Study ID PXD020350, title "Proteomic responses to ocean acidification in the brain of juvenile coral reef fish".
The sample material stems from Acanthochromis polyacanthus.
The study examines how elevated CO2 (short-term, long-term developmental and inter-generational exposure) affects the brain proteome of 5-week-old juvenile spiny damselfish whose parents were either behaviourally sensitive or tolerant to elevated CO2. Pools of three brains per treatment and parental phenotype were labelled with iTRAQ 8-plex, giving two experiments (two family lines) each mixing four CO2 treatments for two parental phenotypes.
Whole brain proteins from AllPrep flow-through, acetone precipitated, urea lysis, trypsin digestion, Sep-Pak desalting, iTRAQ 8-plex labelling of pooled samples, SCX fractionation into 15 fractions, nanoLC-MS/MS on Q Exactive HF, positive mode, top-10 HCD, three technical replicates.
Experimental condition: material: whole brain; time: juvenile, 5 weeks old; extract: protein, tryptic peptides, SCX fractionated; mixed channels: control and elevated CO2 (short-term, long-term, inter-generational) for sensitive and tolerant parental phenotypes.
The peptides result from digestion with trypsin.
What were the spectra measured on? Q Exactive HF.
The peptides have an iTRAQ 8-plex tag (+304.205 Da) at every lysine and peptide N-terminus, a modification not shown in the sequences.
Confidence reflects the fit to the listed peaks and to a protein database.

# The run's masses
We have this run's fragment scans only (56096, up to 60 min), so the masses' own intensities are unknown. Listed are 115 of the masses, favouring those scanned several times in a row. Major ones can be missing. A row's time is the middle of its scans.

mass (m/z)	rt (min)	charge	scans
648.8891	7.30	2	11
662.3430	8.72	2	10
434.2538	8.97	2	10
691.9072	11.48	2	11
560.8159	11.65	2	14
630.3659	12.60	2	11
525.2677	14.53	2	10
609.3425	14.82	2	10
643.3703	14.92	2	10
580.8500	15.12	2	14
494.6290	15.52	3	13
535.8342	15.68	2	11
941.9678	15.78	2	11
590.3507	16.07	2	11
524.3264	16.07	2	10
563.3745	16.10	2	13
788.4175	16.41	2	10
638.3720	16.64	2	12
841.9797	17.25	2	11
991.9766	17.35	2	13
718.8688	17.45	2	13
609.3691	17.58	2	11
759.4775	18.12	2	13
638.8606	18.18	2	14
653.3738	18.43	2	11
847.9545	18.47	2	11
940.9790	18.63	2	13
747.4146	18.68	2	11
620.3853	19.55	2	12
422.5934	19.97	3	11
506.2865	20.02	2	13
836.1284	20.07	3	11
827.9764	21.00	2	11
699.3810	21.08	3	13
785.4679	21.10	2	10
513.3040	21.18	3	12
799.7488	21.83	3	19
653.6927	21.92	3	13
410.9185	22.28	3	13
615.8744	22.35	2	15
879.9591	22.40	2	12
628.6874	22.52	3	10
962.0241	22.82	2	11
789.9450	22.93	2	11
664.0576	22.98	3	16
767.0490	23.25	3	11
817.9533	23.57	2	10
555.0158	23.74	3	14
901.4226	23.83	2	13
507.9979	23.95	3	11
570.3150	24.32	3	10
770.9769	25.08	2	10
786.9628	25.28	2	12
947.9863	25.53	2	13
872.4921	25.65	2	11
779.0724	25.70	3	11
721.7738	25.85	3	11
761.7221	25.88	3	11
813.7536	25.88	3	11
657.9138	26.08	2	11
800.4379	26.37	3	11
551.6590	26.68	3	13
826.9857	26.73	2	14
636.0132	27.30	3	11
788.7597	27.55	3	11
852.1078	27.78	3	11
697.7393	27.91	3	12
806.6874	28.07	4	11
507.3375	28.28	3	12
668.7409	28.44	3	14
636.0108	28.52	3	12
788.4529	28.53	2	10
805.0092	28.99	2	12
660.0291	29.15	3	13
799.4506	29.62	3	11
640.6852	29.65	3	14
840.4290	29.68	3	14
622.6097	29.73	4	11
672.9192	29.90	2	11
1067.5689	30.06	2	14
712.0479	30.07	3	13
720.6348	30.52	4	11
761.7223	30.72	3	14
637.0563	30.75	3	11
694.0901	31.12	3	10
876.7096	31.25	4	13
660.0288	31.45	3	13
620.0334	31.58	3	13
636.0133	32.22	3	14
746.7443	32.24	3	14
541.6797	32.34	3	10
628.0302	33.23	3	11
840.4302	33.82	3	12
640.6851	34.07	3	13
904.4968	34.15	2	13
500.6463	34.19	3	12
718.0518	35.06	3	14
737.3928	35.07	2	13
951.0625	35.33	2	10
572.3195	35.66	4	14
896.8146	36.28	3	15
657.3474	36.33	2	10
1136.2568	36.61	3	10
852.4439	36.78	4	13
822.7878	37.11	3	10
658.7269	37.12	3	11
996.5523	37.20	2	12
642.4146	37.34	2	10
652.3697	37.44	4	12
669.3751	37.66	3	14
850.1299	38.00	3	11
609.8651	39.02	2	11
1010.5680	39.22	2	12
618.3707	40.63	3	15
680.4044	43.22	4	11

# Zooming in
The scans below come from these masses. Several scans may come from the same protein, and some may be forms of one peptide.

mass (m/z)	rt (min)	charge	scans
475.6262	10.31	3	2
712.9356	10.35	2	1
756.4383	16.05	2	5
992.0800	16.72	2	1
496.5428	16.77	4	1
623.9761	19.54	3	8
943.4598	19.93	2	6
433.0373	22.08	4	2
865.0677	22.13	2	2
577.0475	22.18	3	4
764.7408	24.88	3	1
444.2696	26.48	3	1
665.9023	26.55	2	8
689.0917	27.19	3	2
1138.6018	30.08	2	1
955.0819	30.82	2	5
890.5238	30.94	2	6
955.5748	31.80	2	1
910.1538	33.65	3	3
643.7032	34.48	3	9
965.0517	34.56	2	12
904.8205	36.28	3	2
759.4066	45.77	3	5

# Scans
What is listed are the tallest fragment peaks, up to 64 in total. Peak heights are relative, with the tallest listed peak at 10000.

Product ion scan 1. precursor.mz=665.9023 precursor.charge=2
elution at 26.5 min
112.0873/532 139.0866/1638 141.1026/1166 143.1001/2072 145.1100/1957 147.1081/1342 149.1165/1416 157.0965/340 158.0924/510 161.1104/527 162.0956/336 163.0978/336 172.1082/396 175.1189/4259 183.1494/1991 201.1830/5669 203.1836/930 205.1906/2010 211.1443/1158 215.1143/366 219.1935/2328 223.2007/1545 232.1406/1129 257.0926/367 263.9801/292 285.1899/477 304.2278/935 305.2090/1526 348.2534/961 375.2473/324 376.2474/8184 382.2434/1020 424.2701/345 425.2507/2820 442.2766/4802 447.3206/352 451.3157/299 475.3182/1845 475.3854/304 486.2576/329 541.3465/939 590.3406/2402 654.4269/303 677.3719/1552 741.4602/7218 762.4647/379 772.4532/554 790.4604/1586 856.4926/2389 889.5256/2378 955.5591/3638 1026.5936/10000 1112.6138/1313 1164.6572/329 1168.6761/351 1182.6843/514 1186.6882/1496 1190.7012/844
Assignment: AVDSLVPIGR
Probability: 99%
Ion assignments: 112.09: immonium R-NH3 | 158.09: y1-NH3+ | 175.12: y1+ | 183.15: PI-CO internal | 211.14: PI internal | 215.11: y2-NH3+ | 232.14: y2+ | 348.25: a1+ | 376.25: b1+ | 425.25: y4-NH3+ | 442.28: y4+ | 447.32: a2+ | 475.32: b2+ | 541.35: y5+ | 590.34: b3+ | 654.43: y6+ | 677.37: b4+ | 741.46: y7+ | 762.46: a5+ | 772.45: b5-H2O+ | 790.46: b5+ | 856.49: y8+ | 889.53: b6+ | 955.56: y9+

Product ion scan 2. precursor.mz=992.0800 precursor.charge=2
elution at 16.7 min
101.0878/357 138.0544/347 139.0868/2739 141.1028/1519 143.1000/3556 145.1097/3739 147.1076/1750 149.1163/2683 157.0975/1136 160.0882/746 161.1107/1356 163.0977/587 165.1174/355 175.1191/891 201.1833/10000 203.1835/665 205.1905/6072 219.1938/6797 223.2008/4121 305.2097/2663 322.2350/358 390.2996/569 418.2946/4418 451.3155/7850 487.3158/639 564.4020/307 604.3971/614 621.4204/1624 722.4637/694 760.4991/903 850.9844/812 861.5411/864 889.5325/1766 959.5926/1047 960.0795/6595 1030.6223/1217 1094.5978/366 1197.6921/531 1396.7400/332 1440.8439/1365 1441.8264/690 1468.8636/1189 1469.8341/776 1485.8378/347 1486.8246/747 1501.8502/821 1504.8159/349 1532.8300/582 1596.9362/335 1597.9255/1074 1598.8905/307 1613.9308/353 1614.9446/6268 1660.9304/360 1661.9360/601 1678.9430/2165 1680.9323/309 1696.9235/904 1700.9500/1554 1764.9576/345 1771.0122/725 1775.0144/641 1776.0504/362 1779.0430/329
Assignment: ISVREPM[Oxidation]QTGIK
Probability: 99%
Ion assignments: 305.21: whole tag | 390.30: a1+ | 418.29: b1+ | 451.32: y1+ | 487.32: b2-H2O+ | 564.40: y2+ | 604.40: b3+ | 621.42: y3+ | 722.46: y4+ | 760.50: b4+ | 861.54: a5+ | 889.53: b5+ | 960.08: parent-CH4SO++ | 1094.60: y7+ | 1501.85: y11-CH4SO+ | 1532.83: b11+

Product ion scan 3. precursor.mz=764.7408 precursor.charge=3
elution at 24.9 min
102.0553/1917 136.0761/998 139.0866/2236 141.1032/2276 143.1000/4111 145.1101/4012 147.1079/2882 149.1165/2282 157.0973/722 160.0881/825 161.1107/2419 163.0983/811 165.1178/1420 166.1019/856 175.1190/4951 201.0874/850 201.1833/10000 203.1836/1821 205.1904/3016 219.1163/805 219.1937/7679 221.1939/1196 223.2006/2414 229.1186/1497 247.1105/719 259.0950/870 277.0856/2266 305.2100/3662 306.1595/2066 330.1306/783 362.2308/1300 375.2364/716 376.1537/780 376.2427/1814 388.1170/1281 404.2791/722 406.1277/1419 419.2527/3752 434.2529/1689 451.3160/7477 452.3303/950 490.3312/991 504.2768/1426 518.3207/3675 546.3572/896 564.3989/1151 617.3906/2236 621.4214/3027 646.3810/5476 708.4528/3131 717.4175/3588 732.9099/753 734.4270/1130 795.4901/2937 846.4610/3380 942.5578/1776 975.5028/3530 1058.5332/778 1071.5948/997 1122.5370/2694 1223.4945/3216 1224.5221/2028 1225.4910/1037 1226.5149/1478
Assignment: NVQAEEM[Oxidation]VEFSSGLK
Probability: 99%
Ion assignments: 102.06: immonium E | 305.21: whole tag | 330.13: AEE internal | 376.15: EM[Oxidation]V internal | 388.12: EEM[Oxidation]-H2O internal | 406.13: EEM[Oxidation] internal | 419.25: b1+ | 451.32: y1+ | 490.33: a2+ | 518.32: b2+ | 564.40: y2+ | 621.42: y3+ | 646.38: b3+ | 708.45: y4+ | 717.42: b4+ | 795.49: y5+ | 846.46: b5+ | 942.56: y6+ | 975.50: b6+ | 1058.53: b7-CH4SO+ | 1071.59: y7+ | 1122.54: b7+

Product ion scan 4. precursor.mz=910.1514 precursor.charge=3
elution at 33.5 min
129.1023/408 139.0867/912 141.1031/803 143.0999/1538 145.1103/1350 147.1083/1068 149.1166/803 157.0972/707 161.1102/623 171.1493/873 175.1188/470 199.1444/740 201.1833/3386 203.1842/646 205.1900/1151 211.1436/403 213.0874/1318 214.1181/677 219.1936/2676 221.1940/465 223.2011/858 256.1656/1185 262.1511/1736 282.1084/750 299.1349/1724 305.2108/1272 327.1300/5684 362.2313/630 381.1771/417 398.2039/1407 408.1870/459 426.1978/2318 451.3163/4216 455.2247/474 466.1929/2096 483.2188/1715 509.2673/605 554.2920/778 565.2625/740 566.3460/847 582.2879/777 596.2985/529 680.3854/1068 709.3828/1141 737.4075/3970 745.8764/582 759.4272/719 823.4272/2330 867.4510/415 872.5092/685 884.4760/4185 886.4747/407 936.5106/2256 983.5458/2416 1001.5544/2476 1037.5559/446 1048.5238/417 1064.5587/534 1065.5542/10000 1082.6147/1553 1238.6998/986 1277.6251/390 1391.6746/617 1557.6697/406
Assignment: GM[Oxidation]SLNLEPDNVGVVVFGNDK
Probability: 99%
Ion assignments: 129.10: VG-CO internal | 157.10: VG internal | 171.15: VV-CO internal | 199.14: VV internal | 213.09: PD internal | 214.12: NV internal | 256.17: VGV internal | 305.21: whole tag | 327.13: PDN internal | 362.23: b1+ | 426.20: PDNV internal | 451.32: y1+ | 483.22: PDNVG internal | 509.27: b2+ | 566.35: y2+ | 582.29: PDNVGV internal | 596.30: b3+ | 680.39: y3+ | 709.38: b4+ | 737.41: y4+ | 759.43: b5-CH4SO+ | 823.43: b5+ | 867.45: y5-NH3+ | 872.51: b6-CH4SO+ | 884.48: y5+ | 936.51: b6+ | 983.55: y6+ | 1001.55: b7-CH4SO+ | 1037.56: a7+ | 1048.52: b7-NH3+ | 1065.55: b7+ | 1082.61: y7+ | 1238.70: y9+ | 1277.63: b9+ | 1391.67: b10+

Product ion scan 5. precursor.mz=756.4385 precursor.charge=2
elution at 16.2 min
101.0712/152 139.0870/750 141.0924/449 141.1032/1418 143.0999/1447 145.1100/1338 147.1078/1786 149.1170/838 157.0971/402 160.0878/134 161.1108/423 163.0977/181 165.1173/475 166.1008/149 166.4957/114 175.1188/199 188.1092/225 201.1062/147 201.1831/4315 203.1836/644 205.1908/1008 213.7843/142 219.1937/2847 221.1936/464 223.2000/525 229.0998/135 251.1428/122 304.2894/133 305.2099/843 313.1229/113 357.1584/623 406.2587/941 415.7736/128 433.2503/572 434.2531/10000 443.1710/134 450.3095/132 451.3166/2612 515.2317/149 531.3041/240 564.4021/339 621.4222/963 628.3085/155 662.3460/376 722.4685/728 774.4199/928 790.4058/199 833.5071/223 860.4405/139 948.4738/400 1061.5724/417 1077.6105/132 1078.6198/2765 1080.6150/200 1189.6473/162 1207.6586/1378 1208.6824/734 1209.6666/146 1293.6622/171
Against scan 2, this peptide measures about 471.28 Da lighter. Recurring here: scan 2's y1+, y2+, y3+ and y4+.
Assignment: EPMQTGIK
Probability: 99%
Ion assignments: 101.07: immonium Q | 201.11: PM-CO internal | 229.10: PM internal | 305.21: whole tag | 357.16: PMQ internal | 406.26: a1+ | 434.25: b1+ | 451.32: y1+ | 531.30: b2+ | 564.40: y2+ | 621.42: y3+ | 628.31: PMQTGI internal | 662.35: b3+ | 722.47: y4+ | 790.41: b4+ | 833.51: y5-NH3+ | 948.47: b6+ | 1078.62: y7+

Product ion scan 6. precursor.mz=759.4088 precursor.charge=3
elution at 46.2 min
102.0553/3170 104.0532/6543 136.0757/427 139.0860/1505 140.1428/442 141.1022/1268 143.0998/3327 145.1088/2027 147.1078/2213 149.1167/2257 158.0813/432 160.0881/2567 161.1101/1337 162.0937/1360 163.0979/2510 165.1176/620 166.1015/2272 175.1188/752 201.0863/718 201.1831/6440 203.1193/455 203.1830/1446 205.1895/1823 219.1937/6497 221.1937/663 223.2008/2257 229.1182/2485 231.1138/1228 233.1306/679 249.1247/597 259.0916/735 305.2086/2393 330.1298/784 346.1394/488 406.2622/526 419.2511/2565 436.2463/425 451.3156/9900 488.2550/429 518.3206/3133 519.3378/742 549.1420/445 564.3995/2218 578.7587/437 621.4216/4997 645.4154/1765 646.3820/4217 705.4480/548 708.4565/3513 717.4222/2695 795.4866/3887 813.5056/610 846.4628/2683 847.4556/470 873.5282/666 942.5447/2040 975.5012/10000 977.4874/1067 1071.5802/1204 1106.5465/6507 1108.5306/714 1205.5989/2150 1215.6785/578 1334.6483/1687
Relative to scan 3, this peptide measures about 16.00 Da lighter. Recurring here: scan 3's b6+, y1+, y2+, y3+, y4+, y5+, y6+ and y7+. Moved by the same mass: scan 3's b7+ to 1106.55.
Assignment: NVQAEEMVEFSSGLK
Probability: 99%
Ion assignments: 102.06: immonium E | 104.05: immonium M | 201.09: AE internal | 203.12: MV-CO internal | 229.12: VE internal | 231.11: MV internal | 259.09: EE internal | 305.21: whole tag | 330.13: AEE internal | 419.25: b1+ | 451.32: y1+ | 518.32: b2+ | 564.40: y2+ | 621.42: y3+ | 646.38: b3+ | 708.46: y4+ | 717.42: b4+ | 795.49: y5+ | 846.46: b5+ | 942.54: y6+ | 975.50: b6+ | 1071.58: y7+ | 1106.55: b7+ | 1205.60: b8+ | 1334.65: b9+

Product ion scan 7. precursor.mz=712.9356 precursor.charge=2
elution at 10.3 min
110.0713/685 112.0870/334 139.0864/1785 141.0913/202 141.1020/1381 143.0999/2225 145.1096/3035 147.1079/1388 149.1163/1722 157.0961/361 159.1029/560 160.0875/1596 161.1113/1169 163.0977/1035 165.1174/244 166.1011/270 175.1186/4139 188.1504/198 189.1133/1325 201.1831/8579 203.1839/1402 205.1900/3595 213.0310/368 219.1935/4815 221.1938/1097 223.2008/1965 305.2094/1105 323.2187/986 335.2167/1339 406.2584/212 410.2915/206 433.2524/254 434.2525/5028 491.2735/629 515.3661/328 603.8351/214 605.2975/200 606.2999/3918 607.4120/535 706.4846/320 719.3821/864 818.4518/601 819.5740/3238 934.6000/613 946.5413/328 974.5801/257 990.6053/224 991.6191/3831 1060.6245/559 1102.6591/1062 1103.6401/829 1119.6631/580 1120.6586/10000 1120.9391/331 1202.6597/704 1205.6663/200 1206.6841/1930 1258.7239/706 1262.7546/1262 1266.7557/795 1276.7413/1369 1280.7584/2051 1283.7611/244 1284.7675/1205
Assignment: EGDIVKR
Probability: 99%
Ion assignments: 112.09: immonium R-NH3 | 175.12: y1+ | 305.21: whole tag | 406.26: a1+ | 410.29: y4++ | 434.25: b1+ | 491.27: b2+ | 606.30: b3+ | 607.41: y2+ | 706.48: y3+ | 719.38: b4+ | 818.45: b5+ | 819.57: y4+ | 934.60: y5+ | 974.58: y6-NH3+ | 991.62: y6+

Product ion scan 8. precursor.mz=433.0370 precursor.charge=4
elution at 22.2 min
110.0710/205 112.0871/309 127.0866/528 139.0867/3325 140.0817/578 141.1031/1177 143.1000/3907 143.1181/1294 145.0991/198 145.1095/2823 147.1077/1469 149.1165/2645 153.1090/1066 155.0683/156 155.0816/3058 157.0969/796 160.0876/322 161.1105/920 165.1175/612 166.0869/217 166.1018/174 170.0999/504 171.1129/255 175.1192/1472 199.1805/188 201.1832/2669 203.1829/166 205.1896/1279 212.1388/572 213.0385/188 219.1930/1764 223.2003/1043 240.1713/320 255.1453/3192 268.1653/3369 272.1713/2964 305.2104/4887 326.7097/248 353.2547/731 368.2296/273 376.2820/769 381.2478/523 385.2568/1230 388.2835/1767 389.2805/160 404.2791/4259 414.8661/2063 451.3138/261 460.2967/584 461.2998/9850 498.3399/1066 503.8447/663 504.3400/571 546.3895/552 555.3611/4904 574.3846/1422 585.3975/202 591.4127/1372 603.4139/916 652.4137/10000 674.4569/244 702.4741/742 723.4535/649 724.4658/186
Assignment: VGLKAPGIIPR
Probability: 99%
Ion assignments: 112.09: immonium R-NH3 | 127.09: PG-CO internal | 143.12: GL-CO internal | 155.08: PG internal | 171.11: GL internal | 175.12: y1+ | 255.15: y2-NH3+ | 268.17: PGI internal | 272.17: y2+ | 305.21: whole tag | 326.71: y6++ | 368.23: y3-NH3+ | 376.28: a1+ | 381.25: PGII internal | 385.26: y3+ | 404.28: b1+ | 461.30: b2+ | 498.34: y4+ | 503.84: b4++ | 546.39: a3+ | 555.36: y5+ | 574.38: b3+ | 603.41: GLK internal | 652.41: y6+ | 723.45: y7+

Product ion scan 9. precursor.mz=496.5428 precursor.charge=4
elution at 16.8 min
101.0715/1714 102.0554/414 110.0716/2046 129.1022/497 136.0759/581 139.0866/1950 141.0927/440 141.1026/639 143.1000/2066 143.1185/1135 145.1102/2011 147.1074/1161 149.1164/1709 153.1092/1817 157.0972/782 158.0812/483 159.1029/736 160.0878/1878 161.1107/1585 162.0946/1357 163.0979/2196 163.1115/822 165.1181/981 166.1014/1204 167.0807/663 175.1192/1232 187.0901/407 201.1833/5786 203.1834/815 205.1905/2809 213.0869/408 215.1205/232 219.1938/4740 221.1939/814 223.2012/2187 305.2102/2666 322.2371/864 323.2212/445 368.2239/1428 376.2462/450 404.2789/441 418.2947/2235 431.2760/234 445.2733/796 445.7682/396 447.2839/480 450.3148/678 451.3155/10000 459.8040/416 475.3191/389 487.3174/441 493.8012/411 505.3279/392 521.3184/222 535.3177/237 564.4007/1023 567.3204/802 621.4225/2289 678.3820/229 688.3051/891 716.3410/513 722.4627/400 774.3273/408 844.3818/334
Same neutral mass as scan 2, in a different charge state and at about the same time. Recurring here: scan 2's b1+, y1+, y2+, y3+ and y4+.
Assignment: ISVREPM[Oxidation]QTGIK
Probability: 99%
Ion assignments: 101.07: immonium Q | 102.06: immonium E | 305.21: whole tag | 418.29: b1+ | 445.27: b5++ | 451.32: y1+ | 487.32: b2-H2O+ | 493.80: b6++ | 505.33: b2+ | 564.40: y2+ | 567.32: b7++ | 621.42: y3+ | 722.46: y4+

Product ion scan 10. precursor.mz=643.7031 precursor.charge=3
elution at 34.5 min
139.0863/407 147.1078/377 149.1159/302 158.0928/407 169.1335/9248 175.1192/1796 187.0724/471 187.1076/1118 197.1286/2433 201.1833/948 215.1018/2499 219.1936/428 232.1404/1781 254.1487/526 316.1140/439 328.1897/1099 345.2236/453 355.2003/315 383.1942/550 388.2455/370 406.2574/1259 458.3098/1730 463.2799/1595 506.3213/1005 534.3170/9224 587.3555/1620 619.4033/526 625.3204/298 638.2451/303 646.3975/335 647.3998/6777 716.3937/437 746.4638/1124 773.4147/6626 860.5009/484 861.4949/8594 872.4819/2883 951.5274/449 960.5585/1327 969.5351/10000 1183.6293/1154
Assignment: TGAIVDVPVGEELLGR
Probability: 99%
Ion assignments: 158.09: y1-NH3+ | 169.13: VP-CO internal | 175.12: y1+ | 187.07: GE internal | 187.11: VD-CO internal | 197.13: VP internal | 215.10: VD internal | 232.14: y2+ | 254.15: PVG internal | 316.11: GEE internal | 345.22: y3+ | 383.19: PVGE internal | 406.26: b1+ | 458.31: y4+ | 463.28: b2+ | 506.32: a3+ | 534.32: b3+ | 587.36: y5+ | 619.40: a4+ | 625.32: PVGEEL internal | 647.40: b4+ | 716.39: y6+ | 746.46: b5+ | 773.41: y7+ | 861.49: b6+ | 872.48: y8+ | 951.53: y9-H2O+ | 960.56: b7+ | 969.54: y9+ | 1183.63: y11+

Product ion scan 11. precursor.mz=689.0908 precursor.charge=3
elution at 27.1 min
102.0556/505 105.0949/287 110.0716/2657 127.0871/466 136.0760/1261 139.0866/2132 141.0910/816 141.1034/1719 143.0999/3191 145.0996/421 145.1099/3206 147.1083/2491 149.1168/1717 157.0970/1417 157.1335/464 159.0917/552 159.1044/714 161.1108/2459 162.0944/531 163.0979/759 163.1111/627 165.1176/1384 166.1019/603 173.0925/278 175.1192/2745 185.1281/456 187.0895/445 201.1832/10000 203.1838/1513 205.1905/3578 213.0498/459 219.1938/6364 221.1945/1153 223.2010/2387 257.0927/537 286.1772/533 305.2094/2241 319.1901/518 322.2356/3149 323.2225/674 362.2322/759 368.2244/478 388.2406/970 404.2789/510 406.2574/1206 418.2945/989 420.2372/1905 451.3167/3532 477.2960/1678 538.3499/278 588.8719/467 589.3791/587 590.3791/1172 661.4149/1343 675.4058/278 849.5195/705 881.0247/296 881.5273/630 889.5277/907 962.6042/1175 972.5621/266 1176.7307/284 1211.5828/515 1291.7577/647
Assignment: TAIAIDTIINQKR
Probability: 90%
Ion assignments: 175.12: y1+ | 305.21: whole tag | 406.26: b1+ | 477.30: b2+ | 538.35: y6++ | 588.87: y7++ | 589.38: y7++ 13C | 590.38: b3+ | 661.41: b4+ | 849.52: y4+ | 889.53: b6+ | 962.60: y5+ | 972.56: b7-H2O+ | 1176.73: y7+ | 1291.76: y8+

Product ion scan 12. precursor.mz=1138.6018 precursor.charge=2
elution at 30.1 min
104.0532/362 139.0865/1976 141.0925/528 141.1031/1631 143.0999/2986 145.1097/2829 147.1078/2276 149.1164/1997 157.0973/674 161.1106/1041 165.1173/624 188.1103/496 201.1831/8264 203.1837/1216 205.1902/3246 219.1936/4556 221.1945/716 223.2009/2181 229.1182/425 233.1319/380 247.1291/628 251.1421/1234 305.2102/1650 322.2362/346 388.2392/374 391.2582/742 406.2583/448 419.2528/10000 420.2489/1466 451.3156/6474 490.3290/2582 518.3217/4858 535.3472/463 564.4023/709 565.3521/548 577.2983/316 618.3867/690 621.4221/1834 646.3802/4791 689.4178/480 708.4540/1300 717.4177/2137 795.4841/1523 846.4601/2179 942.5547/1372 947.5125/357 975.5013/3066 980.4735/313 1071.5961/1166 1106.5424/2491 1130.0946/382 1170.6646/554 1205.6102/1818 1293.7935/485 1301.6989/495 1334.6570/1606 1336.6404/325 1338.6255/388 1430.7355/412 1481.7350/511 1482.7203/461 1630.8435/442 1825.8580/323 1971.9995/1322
Same neutral mass as scan 6, in a different charge state, but 16 min earlier. Shared peaks include that scan's b9+, y1+, y2+, y3+, y4+, y5+, y6+ and y7+.
Assignment: NVQAEEMVEFSSGLK
Probability: 99%
Ion assignments: 104.05: immonium M | 229.12: VE internal | 305.21: whole tag | 391.26: a1+ | 419.25: b1+ | 451.32: y1+ | 490.33: a2+ | 518.32: b2+ | 564.40: y2+ | 618.39: a3+ | 621.42: y3+ | 646.38: b3+ | 689.42: a4+ | 708.45: y4+ | 717.42: b4+ | 795.48: y5+ | 846.46: b5+ | 942.55: y6+ | 947.51: a6+ | 975.50: b6+ | 1071.60: y7+ | 1106.54: b7+ | 1130.09: parent-NH3++ | 1170.66: y8+ | 1205.61: b8+ | 1301.70: y9+ | 1334.66: b9+ | 1430.74: y10+

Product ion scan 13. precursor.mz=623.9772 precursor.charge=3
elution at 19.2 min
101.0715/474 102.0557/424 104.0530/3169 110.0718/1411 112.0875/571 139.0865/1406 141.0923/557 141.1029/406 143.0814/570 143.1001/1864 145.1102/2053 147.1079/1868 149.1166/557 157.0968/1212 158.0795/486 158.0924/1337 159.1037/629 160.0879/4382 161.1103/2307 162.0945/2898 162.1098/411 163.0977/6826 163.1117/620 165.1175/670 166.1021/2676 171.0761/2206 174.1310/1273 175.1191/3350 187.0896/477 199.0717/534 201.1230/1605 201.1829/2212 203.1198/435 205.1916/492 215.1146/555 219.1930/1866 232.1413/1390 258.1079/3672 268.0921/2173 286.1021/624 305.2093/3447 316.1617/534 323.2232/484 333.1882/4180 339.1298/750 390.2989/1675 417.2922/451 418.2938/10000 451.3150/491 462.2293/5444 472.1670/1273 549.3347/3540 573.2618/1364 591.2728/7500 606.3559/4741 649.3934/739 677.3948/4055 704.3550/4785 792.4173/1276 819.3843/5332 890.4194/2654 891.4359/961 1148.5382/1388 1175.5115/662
Assignment: IMGADTSADLEETGR
Probability: 99%
Ion assignments: 102.06: immonium E | 104.05: immonium M | 112.09: immonium R-NH3 | 158.09: y1-NH3+ | 175.12: y1+ | 215.11: y2-NH3+ | 232.14: y2+ | 305.21: whole tag | 316.16: y3-NH3+ | 333.19: y3+ | 390.30: a1+ | 418.29: b1+ | 462.23: y4+ | 549.33: b2+ | 573.26: y5-H2O+ | 591.27: y5+ | 606.36: b3+ | 677.39: b4+ | 704.36: y6+ | 792.42: b5+ | 819.38: y7+ | 890.42: y8+ | 1148.54: b9-H2O+ | 1175.51: y11-H2O+

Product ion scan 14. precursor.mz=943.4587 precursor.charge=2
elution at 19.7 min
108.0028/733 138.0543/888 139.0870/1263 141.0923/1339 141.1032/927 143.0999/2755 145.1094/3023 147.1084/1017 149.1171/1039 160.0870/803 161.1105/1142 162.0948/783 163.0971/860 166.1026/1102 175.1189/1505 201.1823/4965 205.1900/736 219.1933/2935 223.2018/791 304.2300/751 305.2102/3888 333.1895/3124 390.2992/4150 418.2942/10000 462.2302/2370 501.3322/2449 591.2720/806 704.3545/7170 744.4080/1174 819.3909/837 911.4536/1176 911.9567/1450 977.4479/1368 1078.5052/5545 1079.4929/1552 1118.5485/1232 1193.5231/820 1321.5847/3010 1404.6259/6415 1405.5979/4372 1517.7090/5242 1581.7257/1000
Against scan 13, this peptide measures about 15.99 Da heavier. Shared peaks include scan 13's b1+, y1+, y3+, y4+, y5+, y6+ and y7+.
Assignment: IM[Oxidation]GADTSADLEETGR
Probability: 99%
Ion assignments: 175.12: y1+ | 305.21: whole tag | 333.19: y3+ | 390.30: a1+ | 418.29: b1+ | 462.23: y4+ | 501.33: b2-CH4SO+ | 591.27: y5+ | 704.35: y6+ | 819.39: y7+ | 911.45: parent-CH4SO++ | 911.96: parent-CH4SO++ 13C | 977.45: y9+ | 1078.51: y10+ | 1193.52: y11+ | 1321.58: y13+ | 1404.63: y14-CH4SO+

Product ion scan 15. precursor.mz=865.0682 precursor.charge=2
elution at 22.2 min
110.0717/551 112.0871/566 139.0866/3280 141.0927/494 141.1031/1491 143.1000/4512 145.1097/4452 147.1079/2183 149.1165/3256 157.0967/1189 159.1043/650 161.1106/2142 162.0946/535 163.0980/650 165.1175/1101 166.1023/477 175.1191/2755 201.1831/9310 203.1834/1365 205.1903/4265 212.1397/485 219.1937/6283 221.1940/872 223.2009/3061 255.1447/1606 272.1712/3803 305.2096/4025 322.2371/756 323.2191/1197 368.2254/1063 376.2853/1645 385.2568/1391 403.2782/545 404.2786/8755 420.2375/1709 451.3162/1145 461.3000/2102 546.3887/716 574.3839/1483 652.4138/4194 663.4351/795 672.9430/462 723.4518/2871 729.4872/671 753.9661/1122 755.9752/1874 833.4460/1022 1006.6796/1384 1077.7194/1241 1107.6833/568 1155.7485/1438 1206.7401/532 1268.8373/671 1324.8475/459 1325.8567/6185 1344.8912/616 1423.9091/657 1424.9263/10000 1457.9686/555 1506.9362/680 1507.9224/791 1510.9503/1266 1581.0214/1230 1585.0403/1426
Same neutral mass as scan 8, at another charge and at about the same time. Shared peaks include that scan's b1+, b2+, b3+, y1+, y2+, y3+, y6+ and y7+.
Assignment: VGLKAPGIIPR
Probability: 99%
Ion assignments: 112.09: immonium R-NH3 | 175.12: y1+ | 255.14: y2-NH3+ | 272.17: y2+ | 368.23: y3-NH3+ | 376.29: a1+ | 385.26: y3+ | 404.28: b1+ | 461.30: b2+ | 546.39: a3+ | 574.38: b3+ | 652.41: y6+ | 663.44: y10++ | 672.94: b8++ | 723.45: y7+ | 729.49: b9++ | 1006.68: b4+ | 1077.72: b5+ | 1155.75: y8+ | 1268.84: y9+ | 1325.86: y10+ | 1344.89: b8+ | 1457.97: b9+

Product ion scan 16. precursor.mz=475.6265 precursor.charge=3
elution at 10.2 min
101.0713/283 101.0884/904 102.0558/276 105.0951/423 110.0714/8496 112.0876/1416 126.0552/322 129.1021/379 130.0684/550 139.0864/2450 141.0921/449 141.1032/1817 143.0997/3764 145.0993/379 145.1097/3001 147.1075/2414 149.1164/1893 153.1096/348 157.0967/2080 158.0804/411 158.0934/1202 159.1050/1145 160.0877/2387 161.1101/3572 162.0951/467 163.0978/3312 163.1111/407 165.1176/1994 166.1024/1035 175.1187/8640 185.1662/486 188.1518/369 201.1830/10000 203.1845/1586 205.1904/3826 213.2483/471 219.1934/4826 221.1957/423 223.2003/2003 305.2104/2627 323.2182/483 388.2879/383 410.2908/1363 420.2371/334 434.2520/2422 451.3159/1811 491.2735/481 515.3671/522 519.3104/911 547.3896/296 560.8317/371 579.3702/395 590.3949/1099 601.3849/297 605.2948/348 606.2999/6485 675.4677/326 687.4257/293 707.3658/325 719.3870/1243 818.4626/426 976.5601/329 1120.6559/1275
The same neutral mass as scan 7, in a different charge state and at about the same time. Recurring here: that scan's b1+, b2+, b3+, b4+, b5+, y1+ and y4++.
Assignment: EGDIVKR
Probability: 99%
Ion assignments: 102.06: immonium E | 112.09: immonium R-NH3 | 158.09: y1-NH3+ | 175.12: y1+ | 305.21: whole tag | 410.29: y4++ | 434.25: b1+ | 491.27: b2+ | 590.39: y2-NH3+ | 606.30: b3+ | 719.39: b4+ | 818.46: b5+

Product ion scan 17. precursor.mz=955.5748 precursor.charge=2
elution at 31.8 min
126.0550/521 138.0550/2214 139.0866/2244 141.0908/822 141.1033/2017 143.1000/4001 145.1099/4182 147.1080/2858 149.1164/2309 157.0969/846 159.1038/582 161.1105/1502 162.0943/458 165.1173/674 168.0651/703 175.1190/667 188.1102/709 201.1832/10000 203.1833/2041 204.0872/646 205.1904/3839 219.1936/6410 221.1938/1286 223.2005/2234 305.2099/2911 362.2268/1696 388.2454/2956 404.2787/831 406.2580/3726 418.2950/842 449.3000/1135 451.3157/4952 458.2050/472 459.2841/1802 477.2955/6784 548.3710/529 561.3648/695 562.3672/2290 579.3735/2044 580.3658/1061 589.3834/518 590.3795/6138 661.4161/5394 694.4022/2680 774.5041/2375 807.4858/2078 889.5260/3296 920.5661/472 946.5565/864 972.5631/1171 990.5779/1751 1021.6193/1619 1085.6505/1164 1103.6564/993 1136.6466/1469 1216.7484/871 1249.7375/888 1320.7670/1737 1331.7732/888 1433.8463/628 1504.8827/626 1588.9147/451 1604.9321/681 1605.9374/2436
Compared with scan 11, this peptide measures about 155.12 Da lighter. Shared peaks include scan 11's b1+, b2+, b3+, b4+ and b6+. Shifted by that mass: that scan's y4+ to 694.40 (y3+ here), y5+ to 807.49 (y4+ here), y7+ to 1021.62 (y6+ here), y8+ to 1136.65 (y7+ here).
Assignment: TAIAIDTIIN[Deamidated]QK
Probability: 99%
Ion assignments: 305.21: whole tag | 406.26: b1+ | 449.30: a2+ | 451.32: y1+ | 459.28: b2-H2O+ | 477.30: b2+ | 561.36: y2-H2O+ | 579.37: y2+ | 590.38: b3+ | 661.42: b4+ | 694.40: y3+ | 774.50: b5+ | 807.49: y4+ | 889.53: b6+ | 920.57: y5+ | 946.56: parent-H2O++ | 972.56: b7-H2O+ | 990.58: b7+ | 1021.62: y6+ | 1085.65: b8-H2O+ | 1103.66: b8+ | 1136.65: y7+ | 1216.75: b9+ | 1249.74: y8+ | 1320.77: y9+ | 1331.77: b10+ | 1433.85: y10+ | 1504.88: y11+

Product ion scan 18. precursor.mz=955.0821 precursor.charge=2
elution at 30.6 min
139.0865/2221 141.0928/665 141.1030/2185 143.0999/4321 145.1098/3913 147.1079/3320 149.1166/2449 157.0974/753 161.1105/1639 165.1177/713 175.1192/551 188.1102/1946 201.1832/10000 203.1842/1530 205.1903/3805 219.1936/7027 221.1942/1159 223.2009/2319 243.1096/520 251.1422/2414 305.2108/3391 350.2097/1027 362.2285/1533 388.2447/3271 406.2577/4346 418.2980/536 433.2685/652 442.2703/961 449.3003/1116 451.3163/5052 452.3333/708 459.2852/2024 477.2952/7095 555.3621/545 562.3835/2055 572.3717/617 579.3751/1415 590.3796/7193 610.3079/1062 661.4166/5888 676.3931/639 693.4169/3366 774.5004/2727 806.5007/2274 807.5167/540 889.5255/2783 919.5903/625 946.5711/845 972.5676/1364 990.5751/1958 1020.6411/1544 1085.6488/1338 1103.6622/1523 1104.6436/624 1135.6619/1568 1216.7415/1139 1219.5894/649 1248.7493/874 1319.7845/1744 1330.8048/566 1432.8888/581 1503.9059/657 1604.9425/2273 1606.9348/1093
Against scan 17, the neutral mass is about 0.99 Da lighter. The peaks in common include that scan's b4+, b5+, b6+, b7+, b8+, b9+, y1+ and y2+. Moved by the same mass: scan 17's y3+ to 693.42, y4+ to 806.50, y5+ to 919.59, y6+ to 1020.64, y7+ to 1135.66.
Assignment: TAIAIDTIINQK
Probability: 99%
Ion assignments: 243.11: NQ internal | 305.21: whole tag | 406.26: b1+ | 449.30: a2+ | 451.32: y1+ | 459.29: b2-H2O+ | 477.30: b2+ | 562.38: a3+ | 572.37: b3-H2O+ | 579.38: y2+ | 590.38: b3+ | 661.42: b4+ | 676.39: y3-NH3+ | 693.42: y3+ | 774.50: b5+ | 806.50: y4+ | 889.53: b6+ | 919.59: y5+ | 946.57: parent-NH3++ | 972.57: b7-H2O+ | 990.58: b7+ | 1020.64: y6+ | 1085.65: b8-H2O+ | 1103.66: b8+ | 1135.66: y7+ | 1216.74: b9+ | 1248.75: y8+ | 1319.78: y9+ | 1503.91: y11+

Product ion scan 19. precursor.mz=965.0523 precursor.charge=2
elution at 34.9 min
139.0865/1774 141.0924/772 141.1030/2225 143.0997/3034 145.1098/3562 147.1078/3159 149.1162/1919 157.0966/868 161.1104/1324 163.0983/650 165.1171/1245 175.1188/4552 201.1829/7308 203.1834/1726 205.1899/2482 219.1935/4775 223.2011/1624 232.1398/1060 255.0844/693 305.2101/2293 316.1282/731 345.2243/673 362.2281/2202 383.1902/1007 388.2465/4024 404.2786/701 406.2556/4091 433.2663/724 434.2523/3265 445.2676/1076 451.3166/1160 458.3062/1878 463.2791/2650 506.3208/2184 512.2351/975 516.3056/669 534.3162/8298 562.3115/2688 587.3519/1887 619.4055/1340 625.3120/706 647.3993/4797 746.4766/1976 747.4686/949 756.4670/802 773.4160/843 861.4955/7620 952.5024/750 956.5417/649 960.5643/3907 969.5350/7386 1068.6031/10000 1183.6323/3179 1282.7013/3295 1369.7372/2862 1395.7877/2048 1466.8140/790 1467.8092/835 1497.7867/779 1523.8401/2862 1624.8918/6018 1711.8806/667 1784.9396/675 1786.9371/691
The same neutral mass as scan 10, at another charge and at about the same time. Shared peaks include that scan's y1+, y2+, y3+, y4+, y5+, y7+, y9+ and y11+.
Assignment: TGAIVDVPVGEELLGR
Probability: 99%
Ion assignments: 157.10: VG internal | 175.12: y1+ | 232.14: y2+ | 305.21: whole tag | 345.22: y3+ | 383.19: PVGE internal | 406.26: b1+ | 445.27: b2-H2O+ | 458.31: y4+ | 463.28: b2+ | 506.32: a3+ | 512.24: PVGEE internal | 516.31: b3-H2O+ | 534.32: b3+ | 587.35: y5+ | 619.41: a4+ | 647.40: b4+ | 746.48: b5+ | 773.42: y7+ | 861.50: b6+ | 952.50: y9-NH3+ | 956.54: parent-NH3++ | 960.56: b7+ | 969.54: y9+ | 1068.60: y10+ | 1183.63: y11+ | 1282.70: y12+ | 1395.79: y13+ | 1466.81: y14+ | 1467.81: y14+ 13C | 1523.84: y15+

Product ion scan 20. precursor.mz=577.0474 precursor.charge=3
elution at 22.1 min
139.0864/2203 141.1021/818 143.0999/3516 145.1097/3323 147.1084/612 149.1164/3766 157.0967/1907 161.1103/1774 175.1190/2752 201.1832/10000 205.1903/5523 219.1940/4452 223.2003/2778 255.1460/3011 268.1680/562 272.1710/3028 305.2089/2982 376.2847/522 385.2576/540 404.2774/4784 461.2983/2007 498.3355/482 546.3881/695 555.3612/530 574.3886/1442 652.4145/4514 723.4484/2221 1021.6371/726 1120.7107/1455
Same neutral mass as scan 15, at another charge and at about the same time. The peaks in common include that scan's b1+, b2+, b3+, y1+, y2+, y3+, y6+ and y7+.
Assignment: VGLKAPGIIPR
Probability: 99%
Ion assignments: 175.12: y1+ | 255.15: y2-NH3+ | 272.17: y2+ | 376.28: a1+ | 385.26: y3+ | 404.28: b1+ | 461.30: b2+ | 498.34: y4+ | 546.39: a3+ | 555.36: y5+ | 574.39: b3+ | 652.41: y6+ | 723.45: y7+

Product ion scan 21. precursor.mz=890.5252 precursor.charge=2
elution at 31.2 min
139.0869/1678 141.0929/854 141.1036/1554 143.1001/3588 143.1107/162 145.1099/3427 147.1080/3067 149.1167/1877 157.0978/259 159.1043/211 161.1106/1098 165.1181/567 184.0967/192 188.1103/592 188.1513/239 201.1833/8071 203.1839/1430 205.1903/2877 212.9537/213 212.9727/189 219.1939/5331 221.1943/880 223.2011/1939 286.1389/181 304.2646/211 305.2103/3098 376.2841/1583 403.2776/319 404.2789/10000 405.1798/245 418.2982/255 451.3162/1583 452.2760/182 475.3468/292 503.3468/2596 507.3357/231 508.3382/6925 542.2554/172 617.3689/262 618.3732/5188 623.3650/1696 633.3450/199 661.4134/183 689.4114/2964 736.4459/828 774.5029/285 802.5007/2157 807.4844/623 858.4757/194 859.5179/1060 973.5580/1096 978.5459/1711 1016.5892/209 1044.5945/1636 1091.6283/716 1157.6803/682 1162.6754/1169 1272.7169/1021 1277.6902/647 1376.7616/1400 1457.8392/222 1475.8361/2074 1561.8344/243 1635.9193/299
Assignment: VVDALGNAIDGK
Probability: 99%
Ion assignments: 286.14: VDA internal | 305.21: whole tag | 376.28: a1+ | 404.28: b1+ | 451.32: y1+ | 475.35: a2+ | 503.35: b2+ | 508.34: y2+ | 618.37: b3+ | 623.37: y3+ | 661.41: a4+ | 689.41: b4+ | 736.45: y4+ | 774.50: a5+ | 802.50: b5+ | 807.48: y5+ | 859.52: b6+ | 973.56: b7+ | 978.55: y7+ | 1044.59: b8+ | 1091.63: y8+ | 1157.68: b9+ | 1162.68: y9+ | 1272.72: b10+ | 1277.69: y10+ | 1376.76: y11+

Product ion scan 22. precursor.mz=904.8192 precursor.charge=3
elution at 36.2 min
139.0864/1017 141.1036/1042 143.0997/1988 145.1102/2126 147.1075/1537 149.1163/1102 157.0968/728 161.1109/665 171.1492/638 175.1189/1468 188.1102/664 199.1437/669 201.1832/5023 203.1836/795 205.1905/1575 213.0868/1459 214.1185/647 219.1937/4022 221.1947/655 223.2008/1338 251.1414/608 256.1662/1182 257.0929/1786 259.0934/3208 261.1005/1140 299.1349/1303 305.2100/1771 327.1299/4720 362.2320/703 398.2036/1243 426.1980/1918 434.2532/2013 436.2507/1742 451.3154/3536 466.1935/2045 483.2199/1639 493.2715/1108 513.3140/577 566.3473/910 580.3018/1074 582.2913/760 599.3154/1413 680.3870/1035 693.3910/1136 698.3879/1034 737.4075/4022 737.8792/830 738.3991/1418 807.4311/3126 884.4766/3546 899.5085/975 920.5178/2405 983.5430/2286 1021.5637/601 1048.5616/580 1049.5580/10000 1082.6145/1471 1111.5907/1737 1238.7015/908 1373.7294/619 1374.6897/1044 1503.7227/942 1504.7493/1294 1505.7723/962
Relative to scan 4, this peptide measures about 16.00 Da lighter. Shared peaks include scan 4's y1+, y2+, y3+, y4+, y5+, y6+, y7+ and y9+. Moved by the same mass: that scan's b2+ to 493.27, b3+ to 580.30, b4+ to 693.39, b5+ to 807.43, b6+ to 920.52.
Assignment: GMSLNLEPDNVGVVVFGNDK
Probability: 99%
Ion assignments: 256.17: VGV internal | 305.21: whole tag | 327.13: PDN internal | 362.23: b1+ | 426.20: PDNV internal | 451.32: y1+ | 483.22: PDNVG internal | 493.27: b2+ | 566.35: y2+ | 580.30: b3+ | 680.39: y3+ | 693.39: b4+ | 737.41: y4+ | 807.43: b5+ | 884.48: y5+ | 920.52: b6+ | 983.54: y6+ | 1021.56: a7+ | 1049.56: b7+ | 1082.61: y7+ | 1238.70: y9+

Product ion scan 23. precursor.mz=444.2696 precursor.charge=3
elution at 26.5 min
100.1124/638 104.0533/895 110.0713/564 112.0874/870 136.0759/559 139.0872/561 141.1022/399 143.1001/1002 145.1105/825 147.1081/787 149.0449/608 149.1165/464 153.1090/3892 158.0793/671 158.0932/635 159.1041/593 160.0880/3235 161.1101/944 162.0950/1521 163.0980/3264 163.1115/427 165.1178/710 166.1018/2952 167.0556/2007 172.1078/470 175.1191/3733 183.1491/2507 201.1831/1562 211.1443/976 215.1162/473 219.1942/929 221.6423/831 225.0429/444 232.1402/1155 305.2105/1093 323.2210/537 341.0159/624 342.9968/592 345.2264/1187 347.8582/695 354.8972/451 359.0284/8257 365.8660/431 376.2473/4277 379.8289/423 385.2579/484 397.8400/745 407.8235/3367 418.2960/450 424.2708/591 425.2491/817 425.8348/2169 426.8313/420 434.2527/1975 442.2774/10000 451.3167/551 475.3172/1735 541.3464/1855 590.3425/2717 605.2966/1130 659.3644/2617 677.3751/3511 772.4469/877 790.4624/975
Same neutral mass as scan 1, at another charge and at about the same time. Shared peaks include that scan's b2+, b3+, b4+, b5+, y1+, y2+, y4+ and y5+.
Assignment: AVDSLVPIGR
Probability: 99%
Ion assignments: 112.09: immonium R-NH3 | 158.09: y1-NH3+ | 175.12: y1+ | 215.12: y2-NH3+ | 221.64: y4++ | 232.14: y2+ | 305.21: whole tag | 345.23: y3+ | 376.25: b1+ | 425.25: y4-NH3+ | 442.28: y4+ | 475.32: b2+ | 541.35: y5+ | 590.34: b3+ | 659.36: b4-H2O+ | 677.38: b4+ | 772.45: b5-H2O+ | 790.46: b5+

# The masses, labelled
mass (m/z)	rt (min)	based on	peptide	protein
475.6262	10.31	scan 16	EGDIVKR	ATP synthase subunit alpha (A0A3Q1HKS8)
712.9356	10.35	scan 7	EGDIVKR	ATP synthase subunit alpha (A0A3Q1HKS8)
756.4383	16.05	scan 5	EPMQTGIK	ATP synthase subunit alpha (A0A3Q1HKS8)
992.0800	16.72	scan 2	ISVREPM[Oxidation]QTGIK	ATP synthase subunit alpha (A0A3Q1HKS8)
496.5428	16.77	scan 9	ISVREPM[Oxidation]QTGIK	ATP synthase subunit alpha (A0A3Q1HKS8)
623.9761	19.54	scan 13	IMGADTSADLEETGR	ATP synthase subunit alpha (A0A3Q1HKS8)
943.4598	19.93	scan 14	IM[Oxidation]GADTSADLEETGR	ATP synthase subunit alpha (A0A3Q1HKS8)
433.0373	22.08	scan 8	VGLKAPGIIPR	ATP synthase subunit alpha (A0A3Q1HKS8)
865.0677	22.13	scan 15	VGLKAPGIIPR	ATP synthase subunit alpha (A0A3Q1HKS8)
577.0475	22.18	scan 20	VGLKAPGIIPR	ATP synthase subunit alpha (A0A3Q1HKS8)
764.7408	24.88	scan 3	NVQAEEM[Oxidation]VEFSSGLK	ATP synthase subunit alpha (A0A3Q1HKS8)
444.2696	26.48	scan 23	AVDSLVPIGR	ATP synthase subunit alpha (A0A3Q1HKS8)
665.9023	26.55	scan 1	AVDSLVPIGR	ATP synthase subunit alpha (A0A3Q1HKS8)
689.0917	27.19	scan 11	TAIAIDTIINQKR	ATP synthase subunit alpha (A0A3Q1HKS8)
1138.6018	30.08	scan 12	NVQAEEMVEFSSGLK	ATP synthase subunit alpha (A0A3Q1HKS8)
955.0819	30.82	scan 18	TAIAIDTIINQK	ATP synthase subunit alpha (A0A3Q1HKS8)
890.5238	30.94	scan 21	VVDALGNAIDGK	ATP synthase subunit alpha (A0A3Q1HKS8)
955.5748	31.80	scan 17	TAIAIDTIIN[Deamidated]QK	ATP synthase subunit alpha (A0A3Q1HKS8)
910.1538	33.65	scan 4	GM[Oxidation]SLNLEPDNVGVVVFGNDK	ATP synthase subunit alpha (A0A3Q1HKS8)
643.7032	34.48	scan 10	TGAIVDVPVGEELLGR	ATP synthase subunit alpha (A0A3Q1HKS8)
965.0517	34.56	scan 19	TGAIVDVPVGEELLGR	ATP synthase subunit alpha (A0A3Q1HKS8)
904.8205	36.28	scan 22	GMSLNLEPDNVGVVVFGNDK	ATP synthase subunit alpha (A0A3Q1HKS8)
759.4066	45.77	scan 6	NVQAEEMVEFSSGLK	ATP synthase subunit alpha (A0A3Q1HKS8)

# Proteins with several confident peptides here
- Scans 1, 2, 3, 4, 5, 6, 7, 8, 9, 10, 11, 12, 13, 14, 15, 16, 17, 18, 19, 20, 21, 22 and 23: 12 peptides of ATP synthase subunit alpha (A0A3Q1HKS8). These scans cover residues 58-72, 88-122, 126-160, 171-203 and 218-230 of its 551 residues.